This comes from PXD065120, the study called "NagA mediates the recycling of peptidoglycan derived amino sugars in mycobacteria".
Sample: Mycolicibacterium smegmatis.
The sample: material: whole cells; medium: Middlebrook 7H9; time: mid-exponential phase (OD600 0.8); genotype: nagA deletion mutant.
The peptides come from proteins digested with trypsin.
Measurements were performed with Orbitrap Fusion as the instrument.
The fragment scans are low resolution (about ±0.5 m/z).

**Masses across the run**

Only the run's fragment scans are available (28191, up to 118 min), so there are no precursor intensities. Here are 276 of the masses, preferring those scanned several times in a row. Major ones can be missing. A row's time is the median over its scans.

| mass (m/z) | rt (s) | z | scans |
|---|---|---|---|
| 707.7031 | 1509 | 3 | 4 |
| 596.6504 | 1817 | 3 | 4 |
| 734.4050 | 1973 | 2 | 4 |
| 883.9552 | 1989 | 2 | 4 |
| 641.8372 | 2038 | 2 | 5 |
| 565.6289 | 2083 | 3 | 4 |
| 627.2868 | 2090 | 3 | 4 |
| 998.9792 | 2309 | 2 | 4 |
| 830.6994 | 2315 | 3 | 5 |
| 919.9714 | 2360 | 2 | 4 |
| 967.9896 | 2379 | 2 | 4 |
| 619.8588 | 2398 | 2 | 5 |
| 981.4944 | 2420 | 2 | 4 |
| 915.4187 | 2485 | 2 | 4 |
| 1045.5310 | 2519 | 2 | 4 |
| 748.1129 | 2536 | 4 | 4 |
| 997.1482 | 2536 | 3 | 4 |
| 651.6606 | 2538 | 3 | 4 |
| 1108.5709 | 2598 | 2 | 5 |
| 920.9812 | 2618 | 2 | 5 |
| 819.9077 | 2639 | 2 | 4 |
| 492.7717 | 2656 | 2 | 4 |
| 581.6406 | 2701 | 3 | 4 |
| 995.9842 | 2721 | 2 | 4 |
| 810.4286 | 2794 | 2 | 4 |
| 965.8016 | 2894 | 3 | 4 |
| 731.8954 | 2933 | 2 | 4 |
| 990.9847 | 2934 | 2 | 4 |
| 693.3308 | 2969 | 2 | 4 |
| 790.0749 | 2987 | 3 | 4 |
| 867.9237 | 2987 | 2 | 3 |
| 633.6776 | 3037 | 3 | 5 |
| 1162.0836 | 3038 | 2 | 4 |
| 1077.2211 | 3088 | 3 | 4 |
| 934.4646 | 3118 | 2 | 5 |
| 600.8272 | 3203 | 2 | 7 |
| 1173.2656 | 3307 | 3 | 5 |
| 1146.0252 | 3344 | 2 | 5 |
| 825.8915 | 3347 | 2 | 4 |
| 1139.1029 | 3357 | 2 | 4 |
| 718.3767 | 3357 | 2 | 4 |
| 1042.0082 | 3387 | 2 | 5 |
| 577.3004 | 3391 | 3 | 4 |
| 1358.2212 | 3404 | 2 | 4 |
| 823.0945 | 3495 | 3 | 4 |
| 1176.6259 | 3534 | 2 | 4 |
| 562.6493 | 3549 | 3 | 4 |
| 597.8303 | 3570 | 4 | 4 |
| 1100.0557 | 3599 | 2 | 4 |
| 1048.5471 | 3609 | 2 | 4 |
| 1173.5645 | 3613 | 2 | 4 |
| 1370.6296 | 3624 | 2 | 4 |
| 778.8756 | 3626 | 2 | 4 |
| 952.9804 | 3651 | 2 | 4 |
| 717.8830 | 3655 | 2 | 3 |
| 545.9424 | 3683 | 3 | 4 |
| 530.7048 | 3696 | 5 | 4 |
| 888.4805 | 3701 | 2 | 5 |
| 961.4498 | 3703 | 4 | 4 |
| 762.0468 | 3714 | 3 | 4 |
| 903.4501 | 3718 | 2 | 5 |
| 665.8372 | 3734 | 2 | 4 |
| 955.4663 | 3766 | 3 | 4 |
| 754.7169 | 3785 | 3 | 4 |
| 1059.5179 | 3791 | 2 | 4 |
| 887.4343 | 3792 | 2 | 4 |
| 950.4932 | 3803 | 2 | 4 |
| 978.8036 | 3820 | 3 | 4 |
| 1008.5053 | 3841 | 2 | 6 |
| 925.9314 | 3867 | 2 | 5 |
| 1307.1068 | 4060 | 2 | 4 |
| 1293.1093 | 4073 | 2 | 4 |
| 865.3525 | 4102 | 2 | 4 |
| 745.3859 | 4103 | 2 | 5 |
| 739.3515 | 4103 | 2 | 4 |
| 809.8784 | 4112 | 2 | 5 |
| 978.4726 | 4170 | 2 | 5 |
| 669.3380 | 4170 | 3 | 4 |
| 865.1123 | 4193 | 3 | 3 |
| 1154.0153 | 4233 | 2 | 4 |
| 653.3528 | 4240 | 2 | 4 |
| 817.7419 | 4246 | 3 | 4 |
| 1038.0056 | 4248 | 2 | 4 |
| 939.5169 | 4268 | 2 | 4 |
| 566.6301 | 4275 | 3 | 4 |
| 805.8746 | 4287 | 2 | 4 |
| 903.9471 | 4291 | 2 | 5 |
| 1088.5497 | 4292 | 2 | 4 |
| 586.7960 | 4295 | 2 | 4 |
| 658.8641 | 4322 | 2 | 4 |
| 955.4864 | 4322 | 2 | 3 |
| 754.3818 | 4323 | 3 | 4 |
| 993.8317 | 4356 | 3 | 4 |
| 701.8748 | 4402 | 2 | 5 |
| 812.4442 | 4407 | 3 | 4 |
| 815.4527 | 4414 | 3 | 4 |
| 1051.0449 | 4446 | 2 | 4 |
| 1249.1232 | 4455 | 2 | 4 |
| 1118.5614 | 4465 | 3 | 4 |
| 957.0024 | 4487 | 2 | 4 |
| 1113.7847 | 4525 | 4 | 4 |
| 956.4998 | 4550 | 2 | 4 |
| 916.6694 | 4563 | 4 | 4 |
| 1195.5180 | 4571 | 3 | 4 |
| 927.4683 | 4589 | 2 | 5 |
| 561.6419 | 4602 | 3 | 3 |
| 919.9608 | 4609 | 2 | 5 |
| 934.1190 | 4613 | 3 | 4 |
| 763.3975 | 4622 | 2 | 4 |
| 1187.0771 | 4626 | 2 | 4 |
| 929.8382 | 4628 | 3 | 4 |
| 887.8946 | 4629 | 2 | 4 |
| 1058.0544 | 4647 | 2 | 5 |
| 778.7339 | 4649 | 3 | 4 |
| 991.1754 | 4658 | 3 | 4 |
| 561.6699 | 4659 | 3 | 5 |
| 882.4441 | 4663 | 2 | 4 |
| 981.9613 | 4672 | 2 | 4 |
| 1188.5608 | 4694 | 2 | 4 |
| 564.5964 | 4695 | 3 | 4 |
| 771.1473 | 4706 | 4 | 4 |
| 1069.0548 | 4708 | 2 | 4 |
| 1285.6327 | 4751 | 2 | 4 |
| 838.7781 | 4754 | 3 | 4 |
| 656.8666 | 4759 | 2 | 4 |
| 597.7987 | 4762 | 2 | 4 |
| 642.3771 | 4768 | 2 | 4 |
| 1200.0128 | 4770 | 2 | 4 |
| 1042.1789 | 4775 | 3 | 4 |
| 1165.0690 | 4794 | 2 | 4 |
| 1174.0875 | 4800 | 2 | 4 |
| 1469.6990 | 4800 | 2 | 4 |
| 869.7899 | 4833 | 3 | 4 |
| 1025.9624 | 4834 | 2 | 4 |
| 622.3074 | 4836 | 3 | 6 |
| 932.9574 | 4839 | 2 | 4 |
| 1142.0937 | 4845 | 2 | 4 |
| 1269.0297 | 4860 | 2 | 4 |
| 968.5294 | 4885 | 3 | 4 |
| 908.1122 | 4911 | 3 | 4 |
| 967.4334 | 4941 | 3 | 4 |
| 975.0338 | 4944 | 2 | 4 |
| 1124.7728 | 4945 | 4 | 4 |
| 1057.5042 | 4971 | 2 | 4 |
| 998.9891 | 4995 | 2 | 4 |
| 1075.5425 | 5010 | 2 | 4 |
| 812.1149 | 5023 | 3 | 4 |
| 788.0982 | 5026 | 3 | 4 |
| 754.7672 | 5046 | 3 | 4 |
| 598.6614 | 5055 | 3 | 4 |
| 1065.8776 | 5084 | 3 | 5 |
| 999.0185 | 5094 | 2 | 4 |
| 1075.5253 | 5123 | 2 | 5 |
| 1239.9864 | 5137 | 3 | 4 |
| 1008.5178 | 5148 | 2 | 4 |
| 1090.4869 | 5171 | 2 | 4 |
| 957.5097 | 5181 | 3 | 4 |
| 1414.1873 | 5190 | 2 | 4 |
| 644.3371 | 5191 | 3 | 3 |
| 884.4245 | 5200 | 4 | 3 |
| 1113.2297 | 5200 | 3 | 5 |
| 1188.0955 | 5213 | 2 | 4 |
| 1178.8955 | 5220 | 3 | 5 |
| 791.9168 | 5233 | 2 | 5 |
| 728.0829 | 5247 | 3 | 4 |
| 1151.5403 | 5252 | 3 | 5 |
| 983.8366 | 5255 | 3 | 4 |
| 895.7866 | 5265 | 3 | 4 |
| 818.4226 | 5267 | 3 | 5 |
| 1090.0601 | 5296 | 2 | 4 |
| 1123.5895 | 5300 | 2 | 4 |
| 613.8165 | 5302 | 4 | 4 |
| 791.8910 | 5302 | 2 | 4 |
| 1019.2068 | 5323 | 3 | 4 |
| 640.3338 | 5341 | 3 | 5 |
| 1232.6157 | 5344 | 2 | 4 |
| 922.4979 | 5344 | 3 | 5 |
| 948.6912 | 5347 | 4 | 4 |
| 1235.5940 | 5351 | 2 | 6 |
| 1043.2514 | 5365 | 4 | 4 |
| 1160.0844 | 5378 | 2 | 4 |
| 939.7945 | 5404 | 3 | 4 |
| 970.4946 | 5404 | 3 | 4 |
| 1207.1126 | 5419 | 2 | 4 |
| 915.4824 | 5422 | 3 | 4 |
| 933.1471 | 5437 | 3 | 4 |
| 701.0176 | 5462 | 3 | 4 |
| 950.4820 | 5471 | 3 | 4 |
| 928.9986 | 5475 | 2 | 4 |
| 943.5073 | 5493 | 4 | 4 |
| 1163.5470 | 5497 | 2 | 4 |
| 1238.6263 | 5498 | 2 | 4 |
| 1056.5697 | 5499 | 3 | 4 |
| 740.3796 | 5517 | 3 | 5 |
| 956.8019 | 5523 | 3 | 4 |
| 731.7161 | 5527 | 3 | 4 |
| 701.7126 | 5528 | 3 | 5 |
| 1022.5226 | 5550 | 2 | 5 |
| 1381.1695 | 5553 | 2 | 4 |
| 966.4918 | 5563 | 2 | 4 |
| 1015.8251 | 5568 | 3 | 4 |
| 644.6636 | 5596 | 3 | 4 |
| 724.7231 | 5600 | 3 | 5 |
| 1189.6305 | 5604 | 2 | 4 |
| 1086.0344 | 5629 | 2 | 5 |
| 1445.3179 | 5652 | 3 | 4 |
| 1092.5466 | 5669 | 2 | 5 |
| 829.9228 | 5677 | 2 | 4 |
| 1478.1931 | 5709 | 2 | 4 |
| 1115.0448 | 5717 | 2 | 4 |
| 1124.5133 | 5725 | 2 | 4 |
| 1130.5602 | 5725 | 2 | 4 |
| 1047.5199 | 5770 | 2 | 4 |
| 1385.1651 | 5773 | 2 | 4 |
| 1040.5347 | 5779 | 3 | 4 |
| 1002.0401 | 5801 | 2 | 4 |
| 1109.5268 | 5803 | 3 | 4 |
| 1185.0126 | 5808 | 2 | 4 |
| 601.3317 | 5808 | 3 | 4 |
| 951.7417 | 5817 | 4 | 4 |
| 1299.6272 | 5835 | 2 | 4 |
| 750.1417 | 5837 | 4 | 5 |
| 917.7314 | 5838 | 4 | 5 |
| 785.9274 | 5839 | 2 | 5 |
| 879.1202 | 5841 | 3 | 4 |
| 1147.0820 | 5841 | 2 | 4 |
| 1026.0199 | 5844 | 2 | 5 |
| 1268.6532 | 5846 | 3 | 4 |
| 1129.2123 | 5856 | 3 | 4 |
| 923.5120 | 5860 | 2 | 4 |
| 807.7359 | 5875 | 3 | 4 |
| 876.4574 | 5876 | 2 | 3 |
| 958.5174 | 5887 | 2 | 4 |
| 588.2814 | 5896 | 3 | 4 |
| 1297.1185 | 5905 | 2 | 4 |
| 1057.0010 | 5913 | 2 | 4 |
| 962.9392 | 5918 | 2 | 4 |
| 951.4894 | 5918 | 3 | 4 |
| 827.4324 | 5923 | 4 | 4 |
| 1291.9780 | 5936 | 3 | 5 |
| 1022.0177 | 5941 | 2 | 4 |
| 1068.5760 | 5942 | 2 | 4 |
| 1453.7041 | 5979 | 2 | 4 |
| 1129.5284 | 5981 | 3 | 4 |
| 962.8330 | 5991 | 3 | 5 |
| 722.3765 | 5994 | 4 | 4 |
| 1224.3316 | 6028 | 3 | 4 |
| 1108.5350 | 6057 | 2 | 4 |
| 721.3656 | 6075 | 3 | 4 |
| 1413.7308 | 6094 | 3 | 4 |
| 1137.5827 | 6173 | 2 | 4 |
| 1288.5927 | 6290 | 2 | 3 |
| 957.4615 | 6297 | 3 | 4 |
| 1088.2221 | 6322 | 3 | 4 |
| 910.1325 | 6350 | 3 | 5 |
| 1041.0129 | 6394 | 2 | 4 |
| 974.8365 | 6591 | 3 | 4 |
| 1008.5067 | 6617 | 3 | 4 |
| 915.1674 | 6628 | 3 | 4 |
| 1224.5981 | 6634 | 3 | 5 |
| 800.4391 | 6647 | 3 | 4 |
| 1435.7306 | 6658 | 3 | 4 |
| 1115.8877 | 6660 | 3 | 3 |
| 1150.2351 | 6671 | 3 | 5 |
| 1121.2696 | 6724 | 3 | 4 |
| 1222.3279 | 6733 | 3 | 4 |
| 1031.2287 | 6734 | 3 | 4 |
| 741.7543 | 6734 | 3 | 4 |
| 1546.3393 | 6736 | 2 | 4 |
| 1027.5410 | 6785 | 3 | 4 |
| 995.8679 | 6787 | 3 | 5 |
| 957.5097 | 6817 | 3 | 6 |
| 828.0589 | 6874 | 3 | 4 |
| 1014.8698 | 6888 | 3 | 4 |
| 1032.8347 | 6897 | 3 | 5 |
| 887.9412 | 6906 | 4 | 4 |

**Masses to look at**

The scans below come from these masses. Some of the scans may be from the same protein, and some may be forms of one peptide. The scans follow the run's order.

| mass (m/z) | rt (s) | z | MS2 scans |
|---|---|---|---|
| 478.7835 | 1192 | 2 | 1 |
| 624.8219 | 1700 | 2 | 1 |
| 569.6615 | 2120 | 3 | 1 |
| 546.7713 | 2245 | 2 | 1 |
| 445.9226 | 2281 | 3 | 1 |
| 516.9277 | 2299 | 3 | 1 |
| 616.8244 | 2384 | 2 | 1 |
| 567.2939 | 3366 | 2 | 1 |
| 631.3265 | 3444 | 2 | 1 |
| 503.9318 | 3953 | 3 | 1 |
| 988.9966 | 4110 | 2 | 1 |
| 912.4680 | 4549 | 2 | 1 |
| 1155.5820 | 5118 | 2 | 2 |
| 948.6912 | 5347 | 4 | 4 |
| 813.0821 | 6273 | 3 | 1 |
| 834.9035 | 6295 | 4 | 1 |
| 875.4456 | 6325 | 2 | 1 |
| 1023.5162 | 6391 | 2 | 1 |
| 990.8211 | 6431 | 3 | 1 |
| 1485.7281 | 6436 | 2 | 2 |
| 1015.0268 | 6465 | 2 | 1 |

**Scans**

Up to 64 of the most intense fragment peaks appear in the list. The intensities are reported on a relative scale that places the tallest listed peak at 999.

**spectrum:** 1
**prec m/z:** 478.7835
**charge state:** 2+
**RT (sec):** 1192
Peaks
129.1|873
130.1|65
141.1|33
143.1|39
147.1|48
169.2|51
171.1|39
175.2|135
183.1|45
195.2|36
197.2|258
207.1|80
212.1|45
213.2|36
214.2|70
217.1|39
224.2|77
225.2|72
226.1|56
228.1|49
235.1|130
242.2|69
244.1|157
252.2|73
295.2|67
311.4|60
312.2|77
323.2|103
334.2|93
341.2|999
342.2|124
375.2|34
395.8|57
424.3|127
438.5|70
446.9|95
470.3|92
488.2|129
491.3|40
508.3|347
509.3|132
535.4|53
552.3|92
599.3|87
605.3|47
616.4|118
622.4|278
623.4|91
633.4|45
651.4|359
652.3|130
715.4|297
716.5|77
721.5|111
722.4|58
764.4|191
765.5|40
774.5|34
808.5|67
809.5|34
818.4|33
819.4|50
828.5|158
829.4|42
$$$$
Putative peptide: KIVQM[+15.9949]PPK 0.99
Peak identities: 129.1 y1-H2O; 147.1 y1; 214.2 a2; 224.2 b2-H2O; 235.1 b4 2+; 242.2 b2; 244.1 y2; 323.2 b3-H2O or y3-H2O; 341.2 y3 or b3; 488.2 y4; 599.3 b5-NH3; 616.4 b5 or y5; 715.4 y6; 716.5 y6 isotope; 828.5 y7; 829.4 y7 isotope

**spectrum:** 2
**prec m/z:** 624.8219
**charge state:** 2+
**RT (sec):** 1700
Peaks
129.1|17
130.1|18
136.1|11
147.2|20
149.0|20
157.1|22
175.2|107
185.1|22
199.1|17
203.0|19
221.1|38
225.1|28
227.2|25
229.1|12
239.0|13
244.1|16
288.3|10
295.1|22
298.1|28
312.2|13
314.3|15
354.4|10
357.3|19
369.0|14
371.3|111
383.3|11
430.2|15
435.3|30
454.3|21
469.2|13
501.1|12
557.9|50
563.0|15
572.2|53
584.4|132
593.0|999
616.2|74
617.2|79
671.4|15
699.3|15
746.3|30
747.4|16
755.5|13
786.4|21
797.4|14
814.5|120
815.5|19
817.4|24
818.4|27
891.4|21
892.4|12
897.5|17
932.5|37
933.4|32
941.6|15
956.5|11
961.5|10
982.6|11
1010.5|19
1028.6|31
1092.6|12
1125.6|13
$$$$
Putative peptide: RSGEAVVDM[+15.9949]LR 0.90
Peak identities: 157.1 y1-H2O; 175.2 y1; 227.2 b2-NH3; 435.3 y3; 786.4 a8; 814.5 b8; 815.5 b8 isotope

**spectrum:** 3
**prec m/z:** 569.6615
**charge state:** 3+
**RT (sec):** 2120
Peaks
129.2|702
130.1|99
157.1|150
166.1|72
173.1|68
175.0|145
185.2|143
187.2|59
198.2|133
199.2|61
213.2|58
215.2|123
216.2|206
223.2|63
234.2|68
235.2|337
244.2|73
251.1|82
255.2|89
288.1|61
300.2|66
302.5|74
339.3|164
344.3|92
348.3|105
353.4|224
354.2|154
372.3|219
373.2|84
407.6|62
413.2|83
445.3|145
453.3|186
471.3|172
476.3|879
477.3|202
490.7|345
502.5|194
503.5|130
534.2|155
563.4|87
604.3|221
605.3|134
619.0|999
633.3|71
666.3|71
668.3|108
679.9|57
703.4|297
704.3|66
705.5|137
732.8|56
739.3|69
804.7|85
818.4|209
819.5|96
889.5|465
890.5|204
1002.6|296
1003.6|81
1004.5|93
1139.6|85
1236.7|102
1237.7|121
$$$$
Putative peptide: VGSKVPHLADVKPFGR 0.99
Peak identities: 129.2 a2; 157.1 b2; 175.0 y1; 215.2 y2-NH3; 216.2 a3; 244.2 b3; 302.5 y5 2+; 344.3 a4 or b7-H2O 2+; 353.4 b7 2+; 372.3 b4; 413.2 y11 3+; 445.3 y8 2+ or b9 2+; 453.3 b5-H2O; 471.3 b5; 476.3 y4; 477.3 y4 isotope; 604.3 y5; 619.0 y11 2+; 668.3 y12 2+; 703.4 y6; 704.3 y6 isotope; 705.5 b7; 732.8 y13 2+; 804.7 y15 2+; 818.4 y7 or b8; 889.5 b9 or y8; 1002.6 y9; 1003.6 y9 isotope; 1004.5 b10; 1139.6 y10; 1236.7 y11

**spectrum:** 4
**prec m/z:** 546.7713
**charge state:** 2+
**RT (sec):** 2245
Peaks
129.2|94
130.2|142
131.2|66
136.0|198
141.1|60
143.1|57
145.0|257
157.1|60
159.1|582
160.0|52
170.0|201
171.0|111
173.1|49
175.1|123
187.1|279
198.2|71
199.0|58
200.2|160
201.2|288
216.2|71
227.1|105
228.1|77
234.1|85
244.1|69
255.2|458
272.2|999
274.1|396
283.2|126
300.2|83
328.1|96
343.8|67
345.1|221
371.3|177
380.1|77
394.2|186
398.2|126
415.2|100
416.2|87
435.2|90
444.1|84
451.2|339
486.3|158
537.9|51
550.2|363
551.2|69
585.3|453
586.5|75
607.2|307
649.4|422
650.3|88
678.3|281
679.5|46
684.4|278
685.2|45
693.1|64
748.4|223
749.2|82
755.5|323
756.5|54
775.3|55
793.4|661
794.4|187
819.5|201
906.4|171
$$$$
Putative peptide: SGEAVVDM[+15.9949]LR 0.99
Peak identities: 145.0 b2; 157.1 y1-H2O; 175.1 y1; 274.1 b3; 345.1 b4; 435.2 y3; 444.1 b5; 537.9 parent-H2O 2+; 550.2 y4; 551.2 y4 isotope; 649.4 y5; 650.3 y5 isotope; 748.4 y6; 749.2 y6 isotope; 819.5 y7

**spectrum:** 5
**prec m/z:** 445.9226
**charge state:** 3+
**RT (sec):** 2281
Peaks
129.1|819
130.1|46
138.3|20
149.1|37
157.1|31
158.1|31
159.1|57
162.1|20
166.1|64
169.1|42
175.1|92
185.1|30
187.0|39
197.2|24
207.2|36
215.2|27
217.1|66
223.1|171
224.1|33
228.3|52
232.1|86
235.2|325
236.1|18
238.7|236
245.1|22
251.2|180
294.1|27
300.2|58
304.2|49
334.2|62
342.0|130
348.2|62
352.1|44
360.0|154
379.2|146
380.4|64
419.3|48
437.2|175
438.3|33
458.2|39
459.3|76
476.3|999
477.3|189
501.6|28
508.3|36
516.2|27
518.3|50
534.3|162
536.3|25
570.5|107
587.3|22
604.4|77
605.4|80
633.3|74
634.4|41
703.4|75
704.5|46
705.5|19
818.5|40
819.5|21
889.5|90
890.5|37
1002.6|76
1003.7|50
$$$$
Against scan 3, the neutral mass is about 371.22 Da lighter. Shared peaks include scan 3's y1, y4, y5, y6 and y9. Moved by the same mass: that scan's b7 to 334.2 (b3 here), b10 to 633.3 (b6 here).
Putative peptide: VPHLADVKPFGR 0.99
Peak identities: 157.1 y1-H2O; 158.1 y1-NH3; 169.1 a2; 175.1 y1; 197.2 b2; 232.1 y2; 235.2 y6 3+; 238.7 y4 2+; 334.2 b3; 352.1 y6 2+; 379.2 y3; 419.3 a4; 459.3 y4-NH3; 476.3 y4; 477.3 y4 isotope; 518.3 b5; 570.5 y10 2+; 587.3 y5-NH3; 604.4 y5; 633.3 b6; 703.4 y6; 818.5 y7; 819.5 y7 isotope; 889.5 y8; 890.5 y8 isotope; 1002.6 y9; 1003.7 y9 isotope

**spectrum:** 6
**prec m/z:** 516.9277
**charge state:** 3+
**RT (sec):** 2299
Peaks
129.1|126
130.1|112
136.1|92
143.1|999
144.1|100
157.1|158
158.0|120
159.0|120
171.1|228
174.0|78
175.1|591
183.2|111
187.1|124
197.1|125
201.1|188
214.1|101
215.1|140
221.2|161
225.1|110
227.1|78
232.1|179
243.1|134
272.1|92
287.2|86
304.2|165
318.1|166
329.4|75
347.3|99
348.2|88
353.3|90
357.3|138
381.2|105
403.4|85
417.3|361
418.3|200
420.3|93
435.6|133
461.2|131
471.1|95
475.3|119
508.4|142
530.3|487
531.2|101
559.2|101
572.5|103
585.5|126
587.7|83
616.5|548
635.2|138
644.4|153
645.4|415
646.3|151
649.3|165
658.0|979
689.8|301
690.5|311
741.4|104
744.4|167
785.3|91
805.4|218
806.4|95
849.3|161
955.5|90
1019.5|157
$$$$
Putative peptide: GLM[+15.9949]SREDVDIIER 0.99
Peak identities: 143.1 a2; 157.1 y1-H2O; 171.1 b2; 175.1 y1; 287.2 y2-NH3; 304.2 y2; 318.1 b3; 403.4 b7 2+; 417.3 y3; 530.3 y4; 531.2 y4 isotope; 616.5 y10 2+; 645.4 y5; 646.3 y5 isotope; 689.8 y11 2+; 744.4 y6; 805.4 b7; 806.4 b7 isotope; 1019.5 b9

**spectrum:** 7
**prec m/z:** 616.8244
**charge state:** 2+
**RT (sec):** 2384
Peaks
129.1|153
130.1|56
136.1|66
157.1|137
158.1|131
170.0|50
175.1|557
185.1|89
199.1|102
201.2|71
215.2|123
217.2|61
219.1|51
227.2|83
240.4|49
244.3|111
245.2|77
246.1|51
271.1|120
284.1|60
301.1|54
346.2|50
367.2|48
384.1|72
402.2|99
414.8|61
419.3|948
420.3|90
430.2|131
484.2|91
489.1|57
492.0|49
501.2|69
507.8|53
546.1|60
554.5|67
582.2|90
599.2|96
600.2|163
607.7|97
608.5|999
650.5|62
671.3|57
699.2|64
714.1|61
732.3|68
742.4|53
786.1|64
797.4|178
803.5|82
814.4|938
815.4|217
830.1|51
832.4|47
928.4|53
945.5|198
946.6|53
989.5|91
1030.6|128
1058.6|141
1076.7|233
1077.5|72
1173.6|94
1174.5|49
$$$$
Relative to scan 2, this peptide measures about 16.00 Da lighter. Shared peaks include scan 2's b8 and y1. Shifted by that mass: that scan's y3 to 419.3.
Putative peptide: RSGEAVVDMLR 0.99
Peak identities: 129.1 a1; 157.1 y1-H2O; 175.1 y1; 227.2 b2-NH3; 244.3 b2; 284.1 b3-NH3; 301.1 b3; 419.3 y3; 420.3 y3 isotope; 430.2 b4; 484.2 b5-NH3; 501.2 b5; 582.2 b6-H2O; 600.2 b6; 607.7 parent-H2O 2+; 732.3 y6; 797.4 b8-NH3; 803.5 y7; 814.4 b8; 815.4 b8 isotope; 928.4 b9-NH3; 945.5 b9; 946.6 b9 isotope; 989.5 y9; 1030.6 a10; 1058.6 b10; 1076.7 y10; 1077.5 y10 isotope

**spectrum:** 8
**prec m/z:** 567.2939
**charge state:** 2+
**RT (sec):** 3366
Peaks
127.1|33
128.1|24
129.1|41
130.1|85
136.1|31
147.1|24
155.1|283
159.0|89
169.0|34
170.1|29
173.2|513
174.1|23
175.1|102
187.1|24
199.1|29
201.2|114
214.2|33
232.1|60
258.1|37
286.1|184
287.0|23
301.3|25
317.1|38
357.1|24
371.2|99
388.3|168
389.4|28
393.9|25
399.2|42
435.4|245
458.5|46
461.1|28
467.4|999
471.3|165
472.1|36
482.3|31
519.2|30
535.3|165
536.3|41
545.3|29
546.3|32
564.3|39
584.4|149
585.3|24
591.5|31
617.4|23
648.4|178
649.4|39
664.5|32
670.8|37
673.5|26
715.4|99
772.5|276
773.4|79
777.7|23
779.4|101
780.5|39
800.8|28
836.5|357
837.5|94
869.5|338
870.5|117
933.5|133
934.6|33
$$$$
Putative peptide: SIPGMLM[+15.9949]AAAR 0.98
Peak identities: 173.2 a2; 175.1 y1; 201.2 b2; 317.1 y3; 371.2 y4-NH3; 388.3 y4; 389.4 y4 isotope; 467.4 y9 2+; 535.3 y5; 536.3 y5 isotope; 648.4 y6; 649.4 y6 isotope; 779.4 y7; 780.5 y7 isotope; 836.5 y8; 837.5 y8 isotope; 933.5 y9; 934.6 y9 isotope

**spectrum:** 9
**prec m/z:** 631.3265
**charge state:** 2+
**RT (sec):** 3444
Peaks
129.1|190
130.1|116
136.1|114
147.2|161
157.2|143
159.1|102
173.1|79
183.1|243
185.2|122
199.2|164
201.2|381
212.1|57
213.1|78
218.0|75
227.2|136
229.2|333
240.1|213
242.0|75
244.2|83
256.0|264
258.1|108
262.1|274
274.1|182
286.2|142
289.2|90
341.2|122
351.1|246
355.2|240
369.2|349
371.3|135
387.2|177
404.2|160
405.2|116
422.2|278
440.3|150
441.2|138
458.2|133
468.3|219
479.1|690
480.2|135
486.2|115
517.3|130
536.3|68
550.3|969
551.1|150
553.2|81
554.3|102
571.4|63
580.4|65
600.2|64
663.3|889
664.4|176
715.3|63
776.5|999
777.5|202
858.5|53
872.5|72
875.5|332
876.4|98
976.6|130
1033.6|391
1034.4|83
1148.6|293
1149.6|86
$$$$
Putative peptide: LDGTVLLAGC[+57.0215]DK 0.99
Peak identities: 129.1 y1-H2O; 147.2 y1; 201.2 a2; 212.1 b2-NH3; 229.2 b2; 244.2 y2-H2O; 258.1 a3; 262.1 y2; 286.2 b3; 369.2 b4-H2O; 387.2 b4; 404.2 y3-H2O; 422.2 y3; 458.2 a5; 468.3 b5-H2O; 479.1 y4; 480.2 y4 isotope; 486.2 b5; 517.3 y10 2+; 550.3 y5; 551.1 y5 isotope; 571.4 a6; 663.3 y6; 664.4 y6 isotope; 776.5 y7; 777.5 y7 isotope; 858.5 y8-NH3; 875.5 y8; 876.4 y8 isotope; 976.6 y9; 1033.6 y10; 1034.4 y10 isotope; 1148.6 y11; 1149.6 y11 isotope

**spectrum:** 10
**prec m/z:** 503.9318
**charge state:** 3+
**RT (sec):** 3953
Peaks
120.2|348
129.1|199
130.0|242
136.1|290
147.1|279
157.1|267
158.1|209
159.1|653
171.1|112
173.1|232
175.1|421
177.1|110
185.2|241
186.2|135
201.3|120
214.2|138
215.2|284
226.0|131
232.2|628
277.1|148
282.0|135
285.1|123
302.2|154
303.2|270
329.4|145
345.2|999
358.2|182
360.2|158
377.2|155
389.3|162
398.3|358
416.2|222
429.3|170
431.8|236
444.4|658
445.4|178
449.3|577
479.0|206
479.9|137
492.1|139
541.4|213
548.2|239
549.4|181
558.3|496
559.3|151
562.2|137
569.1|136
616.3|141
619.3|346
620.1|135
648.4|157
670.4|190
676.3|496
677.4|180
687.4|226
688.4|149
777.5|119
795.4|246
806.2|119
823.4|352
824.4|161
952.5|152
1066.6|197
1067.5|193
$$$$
Putative peptide: GYRLEGFENVLGR 0.99
Peak identities: 120.2 imm. F; 136.1 imm. Y; 157.1 y1-H2O; 173.1 y3 2+; 175.1 y1; 214.2 y2-H2O; 215.2 y2-NH3; 232.2 y2; 345.2 y3; 377.2 b3; 444.4 y4; 445.4 y4 isotope; 541.4 y5-NH3; 558.3 y5; 559.3 y5 isotope; 619.3 b5; 676.3 b6; 677.4 b6 isotope; 687.4 y6; 823.4 b7; 824.4 b7 isotope; 952.5 b8; 1066.6 b9

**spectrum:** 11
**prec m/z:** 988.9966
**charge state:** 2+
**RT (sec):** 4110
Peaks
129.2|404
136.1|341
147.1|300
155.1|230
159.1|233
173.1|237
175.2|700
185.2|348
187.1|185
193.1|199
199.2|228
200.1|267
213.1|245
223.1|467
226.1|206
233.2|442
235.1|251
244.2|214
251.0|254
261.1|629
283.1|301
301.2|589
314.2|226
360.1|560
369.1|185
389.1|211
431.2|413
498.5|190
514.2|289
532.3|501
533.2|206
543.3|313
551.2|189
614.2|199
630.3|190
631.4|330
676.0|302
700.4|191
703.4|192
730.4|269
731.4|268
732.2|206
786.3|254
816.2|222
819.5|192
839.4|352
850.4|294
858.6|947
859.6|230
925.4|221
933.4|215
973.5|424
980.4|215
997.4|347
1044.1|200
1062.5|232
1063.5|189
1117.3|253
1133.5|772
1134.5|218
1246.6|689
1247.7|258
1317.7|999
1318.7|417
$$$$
Putative peptide: AGATPYVALC[+57.0215]DGAVVGGGSVR 0.99
Peak identities: 129.2 b2; 136.1 imm. Y; 175.2 y1; 200.1 b3; 283.1 b4-H2O; 301.2 b4; 532.3 y6; 533.2 y6 isotope; 543.3 b6-H2O; 631.4 y7; 703.4 a8; 730.4 y8; 858.6 y10; 859.6 y10 isotope; 973.5 y11; 1133.5 y12; 1134.5 y12 isotope; 1246.6 y13; 1317.7 y14; 1318.7 y14 isotope

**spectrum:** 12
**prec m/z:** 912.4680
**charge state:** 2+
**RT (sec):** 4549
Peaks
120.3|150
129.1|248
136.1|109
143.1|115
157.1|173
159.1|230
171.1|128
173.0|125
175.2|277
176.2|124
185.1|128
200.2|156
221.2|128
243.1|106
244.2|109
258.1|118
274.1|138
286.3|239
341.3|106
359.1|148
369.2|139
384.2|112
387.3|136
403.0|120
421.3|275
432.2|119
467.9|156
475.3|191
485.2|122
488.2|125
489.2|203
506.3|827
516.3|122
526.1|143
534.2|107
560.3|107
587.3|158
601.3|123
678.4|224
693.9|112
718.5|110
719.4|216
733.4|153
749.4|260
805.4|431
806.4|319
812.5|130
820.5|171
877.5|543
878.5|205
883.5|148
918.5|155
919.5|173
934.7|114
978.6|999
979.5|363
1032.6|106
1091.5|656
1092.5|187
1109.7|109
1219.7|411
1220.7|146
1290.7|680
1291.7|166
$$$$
Putative peptide: FTDGIAQLTGAATAPAYR 0.99
Peak identities: 136.1 imm. Y; 157.1 y1-H2O; 175.2 y1; 221.2 a2; 421.3 b4; 488.2 y4-H2O; 506.3 y4; 516.3 b5-H2O; 534.2 b5; 560.3 y5-NH3; 587.3 b6-H2O; 678.4 y6; 733.4 b7; 749.4 y7; 820.5 y8; 877.5 y9; 878.5 y9 isotope; 919.5 a9; 978.6 y10; 979.5 y10 isotope; 1091.5 y11; 1092.5 y11 isotope; 1219.7 y12; 1220.7 y12 isotope; 1290.7 y13; 1291.7 y13 isotope

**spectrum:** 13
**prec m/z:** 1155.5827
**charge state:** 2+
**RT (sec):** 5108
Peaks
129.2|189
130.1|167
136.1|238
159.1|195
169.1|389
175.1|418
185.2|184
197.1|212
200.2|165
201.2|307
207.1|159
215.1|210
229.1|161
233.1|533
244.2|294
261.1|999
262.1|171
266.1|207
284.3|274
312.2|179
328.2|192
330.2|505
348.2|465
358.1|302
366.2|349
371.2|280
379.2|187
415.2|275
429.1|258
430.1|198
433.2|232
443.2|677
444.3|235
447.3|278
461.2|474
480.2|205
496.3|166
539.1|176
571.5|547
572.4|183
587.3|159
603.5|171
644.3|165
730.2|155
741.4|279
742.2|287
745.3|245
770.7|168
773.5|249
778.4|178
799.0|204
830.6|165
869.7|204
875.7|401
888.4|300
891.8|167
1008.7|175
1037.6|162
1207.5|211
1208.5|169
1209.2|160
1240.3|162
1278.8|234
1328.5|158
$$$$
Putative peptide: EVTIIDAFEAVGAC[+57.0215]VRGLM[+15.9949]SR 0.90
Peak identities: 175.1 y1; 201.2 a2; 229.1 b2; 244.2 y2-H2O; 312.2 b3-H2O; 330.2 b3; 415.2 a4; 443.2 b4; 444.3 b4 isotope; 742.2 b7

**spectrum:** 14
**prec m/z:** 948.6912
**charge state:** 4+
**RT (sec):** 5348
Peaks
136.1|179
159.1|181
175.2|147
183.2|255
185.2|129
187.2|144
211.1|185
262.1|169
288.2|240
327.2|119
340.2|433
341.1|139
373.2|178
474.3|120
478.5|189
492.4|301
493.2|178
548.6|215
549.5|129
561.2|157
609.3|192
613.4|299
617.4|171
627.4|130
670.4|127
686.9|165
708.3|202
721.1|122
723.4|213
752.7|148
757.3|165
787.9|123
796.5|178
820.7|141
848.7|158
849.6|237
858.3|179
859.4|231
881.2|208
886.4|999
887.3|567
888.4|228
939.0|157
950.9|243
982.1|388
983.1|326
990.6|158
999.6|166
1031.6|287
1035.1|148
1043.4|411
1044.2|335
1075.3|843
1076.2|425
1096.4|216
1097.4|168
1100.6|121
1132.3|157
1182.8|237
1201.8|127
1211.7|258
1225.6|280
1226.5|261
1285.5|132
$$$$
Putative peptide: DGVHEAGGYPLEFGTISVSDGISMGHEGM[+15.9949]HFSLVSR 0.85; DGVHEAGGYPLEFGTISVSDGISM[+15.9949]GHEGMHFSLVSR 0.15
Peak identities, taking the likeliest candidate: 136.1 imm. Y; 175.2 y1; 262.1 y2; 474.3 y4; 492.4 b10 2+; 561.2 y5; 609.3 b6; 613.4 b12 2+; 686.9 b13 2+ or y12 2+; 708.3 y6; 723.4 b8; 886.4 b9; 887.3 b9 isotope; 982.1 y18 2+; 1031.6 y19 2+ or y9-H2O; 1075.3 y20 2+; 1096.4 b11; 1097.4 b11 isotope; 1225.6 b12; 1226.5 b12 isotope

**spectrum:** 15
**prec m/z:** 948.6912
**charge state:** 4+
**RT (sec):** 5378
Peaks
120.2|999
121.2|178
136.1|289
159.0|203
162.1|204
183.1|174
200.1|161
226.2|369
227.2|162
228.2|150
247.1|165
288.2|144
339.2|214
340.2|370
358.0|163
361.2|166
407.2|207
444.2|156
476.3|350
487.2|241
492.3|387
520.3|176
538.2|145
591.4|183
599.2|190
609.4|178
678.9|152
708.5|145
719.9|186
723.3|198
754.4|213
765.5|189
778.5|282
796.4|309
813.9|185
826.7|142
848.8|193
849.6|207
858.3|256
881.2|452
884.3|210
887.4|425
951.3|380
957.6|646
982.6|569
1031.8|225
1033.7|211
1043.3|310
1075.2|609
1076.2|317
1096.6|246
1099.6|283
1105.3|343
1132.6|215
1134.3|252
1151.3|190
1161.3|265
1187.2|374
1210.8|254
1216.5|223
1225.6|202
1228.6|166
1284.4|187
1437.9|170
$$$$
The same precursor as scan 14 and at about the same time. A modification may sit on another residue here, which would move the fragments between the two sites. Shared peaks include scan 14's b6, b8, b10 2+, b11, b12, y6 and y20 2+.
Putative peptide: DGVHEAGGYPLEFGTISVSDGISM[+15.9949]GHEGMHFSLVSR 0.85
Peak identities: 120.2 imm. F; 136.1 imm. Y; 361.2 y3; 492.3 b10 2+; 520.3 b5-H2O; 538.2 b5; 591.4 b6-H2O; 609.4 b6; 678.9 y12 2+; 708.5 y6; 723.3 b8; 881.2 y16 2+; 1031.8 y19 2+; 1033.7 y9; 1043.3 y29 3+; 1075.2 y20 2+; 1096.6 b11; 1210.8 y23 2+; 1225.6 b12; 1284.4 y24 2+

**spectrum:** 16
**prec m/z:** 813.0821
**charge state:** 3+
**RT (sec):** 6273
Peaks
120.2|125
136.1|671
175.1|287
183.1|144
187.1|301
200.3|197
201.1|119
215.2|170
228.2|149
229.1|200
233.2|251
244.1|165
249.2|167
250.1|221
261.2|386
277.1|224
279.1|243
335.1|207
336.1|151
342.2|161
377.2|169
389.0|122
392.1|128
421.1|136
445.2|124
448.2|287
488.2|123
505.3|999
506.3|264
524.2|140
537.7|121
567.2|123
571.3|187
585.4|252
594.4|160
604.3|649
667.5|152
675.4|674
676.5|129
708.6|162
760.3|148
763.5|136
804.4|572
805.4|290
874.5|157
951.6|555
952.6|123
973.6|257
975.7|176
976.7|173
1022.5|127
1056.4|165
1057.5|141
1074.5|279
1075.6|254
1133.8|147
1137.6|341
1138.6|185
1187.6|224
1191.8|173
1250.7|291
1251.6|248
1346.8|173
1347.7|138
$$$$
Putative peptide: LTDGTEKEVTIIDAFEAVGACVR 0.99
Peak identities: 120.2 imm. F; 175.1 y1; 187.1 a2; 215.2 b2; 377.2 y3; 448.2 y4; 488.2 b5; 505.3 y5; 506.3 y5 isotope; 537.7 b10 2+; 585.4 b11-H2O 2+; 594.4 b11 2+; 604.3 y6; 675.4 y7; 676.5 y7 isotope; 708.6 b13 2+; 804.4 y8; 805.4 y8 isotope; 874.5 b8; 951.6 y9; 952.6 y9 isotope; 973.6 b9; 975.7 y18 2+; 1022.5 y10; 1074.5 b10; 1137.6 y11; 1138.6 y11 isotope; 1187.6 b11; 1250.7 y12; 1251.6 y12 isotope

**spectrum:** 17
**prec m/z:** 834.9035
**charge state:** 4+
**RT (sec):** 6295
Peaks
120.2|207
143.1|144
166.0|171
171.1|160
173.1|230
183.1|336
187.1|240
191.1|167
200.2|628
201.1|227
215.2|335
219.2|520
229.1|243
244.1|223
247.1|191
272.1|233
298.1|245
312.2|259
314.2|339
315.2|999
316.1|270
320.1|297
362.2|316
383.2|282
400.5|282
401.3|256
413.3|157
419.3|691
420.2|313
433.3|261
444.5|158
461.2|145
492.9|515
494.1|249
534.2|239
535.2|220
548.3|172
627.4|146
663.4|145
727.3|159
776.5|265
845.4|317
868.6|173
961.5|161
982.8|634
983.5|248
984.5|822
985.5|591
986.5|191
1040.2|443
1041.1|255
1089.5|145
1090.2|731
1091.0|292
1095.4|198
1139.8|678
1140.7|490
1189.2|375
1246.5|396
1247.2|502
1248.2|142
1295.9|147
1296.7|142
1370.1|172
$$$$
Putative peptide: AQDLTAFVDVVVDGFAHPDAQGVPSHEDFPR 0.99
Peak identities: 120.2 imm. F; 183.1 b2-NH3; 200.2 b2; 272.1 y2; 298.1 b3-NH3; 315.2 b3; 419.3 y3; 444.5 y7 2+; 492.9 y8 2+; 534.2 y4; 663.4 y5; 776.5 y14 2+; 961.5 b9; 982.8 y18 2+; 984.5 y8; 985.5 y8 isotope; 1040.2 y19 2+; 1089.5 y20 2+ or y30 3+; 1246.5 y23 2+; 1295.9 y24 2+

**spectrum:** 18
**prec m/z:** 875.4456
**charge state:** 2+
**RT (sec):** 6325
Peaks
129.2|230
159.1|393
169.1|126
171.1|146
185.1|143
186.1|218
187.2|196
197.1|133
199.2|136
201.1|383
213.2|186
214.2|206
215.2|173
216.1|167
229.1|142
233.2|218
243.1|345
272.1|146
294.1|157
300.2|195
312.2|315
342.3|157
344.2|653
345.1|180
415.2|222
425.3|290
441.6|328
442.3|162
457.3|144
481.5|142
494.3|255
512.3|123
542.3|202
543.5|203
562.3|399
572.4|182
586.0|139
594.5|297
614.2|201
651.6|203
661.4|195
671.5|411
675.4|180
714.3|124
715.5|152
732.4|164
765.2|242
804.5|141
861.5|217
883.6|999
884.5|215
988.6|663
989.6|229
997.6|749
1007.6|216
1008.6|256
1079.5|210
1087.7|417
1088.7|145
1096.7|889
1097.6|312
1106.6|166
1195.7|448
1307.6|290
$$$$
Putative peptide: EVTIIDAFEAVGAC[+57.0215]VR 0.99
Peak identities: 201.1 a2; 229.1 b2; 312.2 b3-H2O; 415.2 a4; 425.3 b4-H2O; 562.3 y5; 661.4 y6; 671.5 b6; 714.3 y7-H2O or a7; 732.4 y7; 861.5 y8; 1008.6 y9; 1079.5 y10; 1307.6 y12

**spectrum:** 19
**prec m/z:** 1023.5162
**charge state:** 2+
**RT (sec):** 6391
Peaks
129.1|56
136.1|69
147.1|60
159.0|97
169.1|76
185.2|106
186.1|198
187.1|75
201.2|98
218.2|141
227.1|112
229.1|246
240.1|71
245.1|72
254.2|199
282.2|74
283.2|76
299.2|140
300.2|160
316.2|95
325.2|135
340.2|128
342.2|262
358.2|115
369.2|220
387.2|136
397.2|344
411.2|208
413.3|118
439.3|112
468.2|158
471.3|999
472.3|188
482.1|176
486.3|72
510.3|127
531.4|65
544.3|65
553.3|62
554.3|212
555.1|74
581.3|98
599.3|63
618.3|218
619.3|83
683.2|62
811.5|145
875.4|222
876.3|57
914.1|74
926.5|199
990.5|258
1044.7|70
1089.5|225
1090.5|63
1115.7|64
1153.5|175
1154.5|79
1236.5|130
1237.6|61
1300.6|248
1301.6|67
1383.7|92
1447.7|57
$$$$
Putative peptide: LDLASVFFYN[+0.9840]GSIM[+15.9949]PGVAK 0.98
Peak identities: 129.1 y1-H2O; 136.1 imm. Y; 147.1 y1; 201.2 a2 or y2-NH3; 218.2 y2; 229.1 b2; 299.2 y3-H2O; 300.2 y3-NH3; 325.2 b3-NH3; 342.2 b3; 413.3 b4; 471.3 y5; 472.3 y5 isotope; 482.1 b5-H2O; 581.3 b6-H2O; 599.3 b6; 618.3 y6; 619.3 y6 isotope; 875.4 y9 or b8-H2O; 990.5 y10; 1153.5 y11; 1300.6 y12; 1301.6 y12 isotope; 1447.7 y13

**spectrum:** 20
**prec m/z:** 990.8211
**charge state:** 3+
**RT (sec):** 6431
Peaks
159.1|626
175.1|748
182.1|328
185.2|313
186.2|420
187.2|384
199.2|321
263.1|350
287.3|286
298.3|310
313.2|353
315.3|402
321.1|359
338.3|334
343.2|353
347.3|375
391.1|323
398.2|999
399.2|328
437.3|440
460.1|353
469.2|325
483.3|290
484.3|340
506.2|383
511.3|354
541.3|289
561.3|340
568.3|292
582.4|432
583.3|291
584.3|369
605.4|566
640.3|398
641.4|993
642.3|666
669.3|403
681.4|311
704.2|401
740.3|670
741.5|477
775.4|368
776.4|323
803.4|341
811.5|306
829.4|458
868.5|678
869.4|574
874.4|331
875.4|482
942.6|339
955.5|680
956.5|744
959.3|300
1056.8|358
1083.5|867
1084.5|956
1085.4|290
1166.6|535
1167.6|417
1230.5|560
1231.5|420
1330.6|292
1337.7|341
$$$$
Putative peptide: DM[+15.9949]GADVVVAWPTAQIAVM[+15.9949]GASGAVGFVYR 0.99
Peak identities: 159.1 imm. W; 175.1 y1; 263.1 b2; 338.3 y2; 391.1 b4; 437.3 y3; 506.2 b5; 584.3 y4; 605.4 b6; 641.4 y5; 704.2 b7; 740.3 y6; 803.4 b8; 811.5 y7; 868.5 y8; 874.4 b9; 955.5 y9; 1083.5 y11; 1084.5 y21 2+; 1230.5 y12; 1231.5 y12 isotope

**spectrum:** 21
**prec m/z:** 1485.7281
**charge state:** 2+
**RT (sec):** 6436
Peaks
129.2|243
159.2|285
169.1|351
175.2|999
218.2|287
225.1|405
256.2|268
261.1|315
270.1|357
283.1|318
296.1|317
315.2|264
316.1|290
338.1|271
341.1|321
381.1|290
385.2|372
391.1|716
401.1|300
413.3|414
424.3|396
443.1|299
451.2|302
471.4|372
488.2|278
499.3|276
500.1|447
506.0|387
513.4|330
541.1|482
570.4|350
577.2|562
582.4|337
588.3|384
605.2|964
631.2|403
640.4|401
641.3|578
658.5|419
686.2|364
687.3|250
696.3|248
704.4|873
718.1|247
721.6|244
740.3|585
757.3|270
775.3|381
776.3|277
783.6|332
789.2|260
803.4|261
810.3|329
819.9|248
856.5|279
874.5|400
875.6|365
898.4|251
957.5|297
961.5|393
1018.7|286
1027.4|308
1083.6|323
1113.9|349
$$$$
The same neutral mass as scan 20, at another charge and at about the same time. Shared peaks include that scan's b7, b8, b9, y1, y2, y5, y6 and y11.
Putative peptide: DM[+15.9949]GADVVVAWPTAQIAVM[+15.9949]GASGAVGFVYR 0.90
Peak identities: 159.2 imm. W; 175.2 y1; 338.1 y2; 391.1 b4; 488.2 b5-H2O; 605.2 b6; 641.3 y5; 686.2 b7-H2O; 704.4 b7; 740.3 y6; 757.3 y15 2+; 803.4 b8; 856.5 b9-H2O; 874.5 b9; 1083.6 y11

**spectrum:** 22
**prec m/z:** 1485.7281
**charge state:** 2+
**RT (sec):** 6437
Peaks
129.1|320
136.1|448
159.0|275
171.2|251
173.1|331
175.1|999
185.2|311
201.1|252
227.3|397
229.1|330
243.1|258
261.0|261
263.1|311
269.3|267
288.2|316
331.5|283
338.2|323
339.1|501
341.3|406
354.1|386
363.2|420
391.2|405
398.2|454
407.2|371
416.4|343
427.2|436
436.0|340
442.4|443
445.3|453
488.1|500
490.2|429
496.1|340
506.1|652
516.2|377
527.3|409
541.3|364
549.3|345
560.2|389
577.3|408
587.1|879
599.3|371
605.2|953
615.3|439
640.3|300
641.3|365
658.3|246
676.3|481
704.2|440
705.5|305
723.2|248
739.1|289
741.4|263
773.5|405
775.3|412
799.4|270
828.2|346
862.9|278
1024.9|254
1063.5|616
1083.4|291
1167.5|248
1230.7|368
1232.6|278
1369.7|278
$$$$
Same precursor as scan 21 and at about the same time. The peaks in common include that scan's b4, b6, b7, y1, y2, y5 and y11.
Putative peptide: DM[+15.9949]GADVVVAWPTAQIAVM[+15.9949]GASGAVGFVYR 0.90
Peak identities: 136.1 imm. Y; 159.0 imm. W; 175.1 y1; 263.1 b2; 338.2 y2; 391.2 b4; 506.1 b5; 577.3 a6; 605.2 b6; 641.3 y5; 676.3 a7; 704.2 b7; 1083.4 y11

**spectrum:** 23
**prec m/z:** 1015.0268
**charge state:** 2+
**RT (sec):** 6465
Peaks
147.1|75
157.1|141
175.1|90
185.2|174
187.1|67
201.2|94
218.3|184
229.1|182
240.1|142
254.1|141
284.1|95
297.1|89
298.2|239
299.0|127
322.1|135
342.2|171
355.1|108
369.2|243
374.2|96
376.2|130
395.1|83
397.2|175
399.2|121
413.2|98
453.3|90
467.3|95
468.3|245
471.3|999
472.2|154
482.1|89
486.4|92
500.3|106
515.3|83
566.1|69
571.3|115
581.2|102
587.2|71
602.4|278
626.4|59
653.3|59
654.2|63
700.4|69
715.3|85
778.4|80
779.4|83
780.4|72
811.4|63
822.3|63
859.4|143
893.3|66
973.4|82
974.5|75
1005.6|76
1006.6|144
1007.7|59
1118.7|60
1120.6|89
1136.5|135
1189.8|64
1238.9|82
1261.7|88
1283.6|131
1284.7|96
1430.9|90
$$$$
Against scan 19, the neutral mass is about 16.98 Da lighter. Recurring here: scan 19's b2, b3, b4, y1, y2 and y5. Shifted by that mass: that scan's y10 to 973.4, y11 to 1136.5, y12 to 1283.6.
Putative peptide: LDLASVFFYNGSIMPGVAK 0.99
Peak identities: 147.1 y1; 201.2 a2 or y2-NH3; 218.3 y2; 229.1 b2; 342.2 b3; 374.2 y4; 395.1 b4-H2O; 413.2 b4; 453.3 y5-H2O; 471.3 y5; 472.2 y5 isotope; 500.3 b5; 571.3 a6; 602.4 y6; 715.3 y7; 859.4 y9; 973.4 y10; 1118.7 y11-H2O; 1136.5 y11; 1283.6 y12; 1284.7 y12 isotope

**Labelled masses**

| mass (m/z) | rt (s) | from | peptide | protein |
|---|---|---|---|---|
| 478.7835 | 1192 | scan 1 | KIVQM[+15.9949]PPK | Propionyl-CoA carboxylase beta chain (A0QTE7) |
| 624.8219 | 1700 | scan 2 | RSGEAVVDM[+15.9949]LR | ilvD |
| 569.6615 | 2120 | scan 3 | VGSKVPHLADVKPFGR | ilvD |
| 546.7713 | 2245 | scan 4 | SGEAVVDM[+15.9949]LR | ilvD |
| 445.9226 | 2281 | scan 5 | VPHLADVKPFGR | ilvD |
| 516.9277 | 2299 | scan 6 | GLM[+15.9949]SREDVDIIER | ilvD |
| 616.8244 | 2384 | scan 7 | RSGEAVVDMLR | ilvD |
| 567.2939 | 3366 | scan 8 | SIPGMLM[+15.9949]AAAR | ilvD |
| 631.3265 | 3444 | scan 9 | LDGTVLLAGC[+57.0215]DK | ilvD |
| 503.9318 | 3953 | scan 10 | GYRLEGFENVLGR | Acetyltransferase, GNAT family (I7FF19) |
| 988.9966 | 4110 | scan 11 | AGATPYVALC[+57.0215]DGAVVGGGSVR | Acetyltransferase, GNAT family (I7FF19) |
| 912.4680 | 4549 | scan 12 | FTDGIAQLTGAATAPAYR | Acetyltransferase, GNAT family (I7FF19) |
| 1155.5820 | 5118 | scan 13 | EVTIIDAFEAVGAC[+57.0215]VRGLM[+15.9949]SR | ilvD |
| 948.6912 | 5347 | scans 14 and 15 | DGVHEAGGYPLEFGTISVSDGISM[+15.9949]GHEGMHFSLVSR | ilvD |
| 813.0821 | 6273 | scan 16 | LTDGTEKEVTIIDAFEAVGACVR | ilvD |
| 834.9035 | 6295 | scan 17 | AQDLTAFVDVVVDGFAHPDAQGVPSHEDFPR | Acetyltransferase, GNAT family (I7FF19) |
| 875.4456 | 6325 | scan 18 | EVTIIDAFEAVGAC[+57.0215]VR | ilvD |
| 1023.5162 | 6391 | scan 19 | LDLASVFFYN[+0.9840]GSIM[+15.9949]PGVAK | ilvD |
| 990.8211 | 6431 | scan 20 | DM[+15.9949]GADVVVAWPTAQIAVM[+15.9949]GASGAVGFVYR | Propionyl-CoA carboxylase beta chain (A0QTE7) |
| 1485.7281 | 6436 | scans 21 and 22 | DM[+15.9949]GADVVVAWPTAQIAVM[+15.9949]GASGAVGFVYR | Propionyl-CoA carboxylase beta chain (A0QTE7) |
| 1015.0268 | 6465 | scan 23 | LDLASVFFYNGSIMPGVAK | ilvD |

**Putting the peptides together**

- Scans 1, 20, 21 and 22: 2 peptides of Propionyl-CoA carboxylase beta chain (MSMEG_1813, A0QTE7). These scans cover residues 437-465 and 528-535 of its 542 residues.
- Scans 2, 3, 4, 5, 6, 7, 8, 9, 13, 14, 15, 16, 18, 19 and 23: 12 peptides of Dihydroxy-acid dehydratase (ilvD, I7FCR6). These scans cover residues 73-108, 124-201, 249-259 and 312-327 of its 571 residues.
- Scans 10, 11, 12 and 17: 4 peptides of Acetyltransferase, GNAT family (MSMEI_0973, I7FF19). These scans cover residues 116-128, 146-176 and 189-227 of its 285 residues.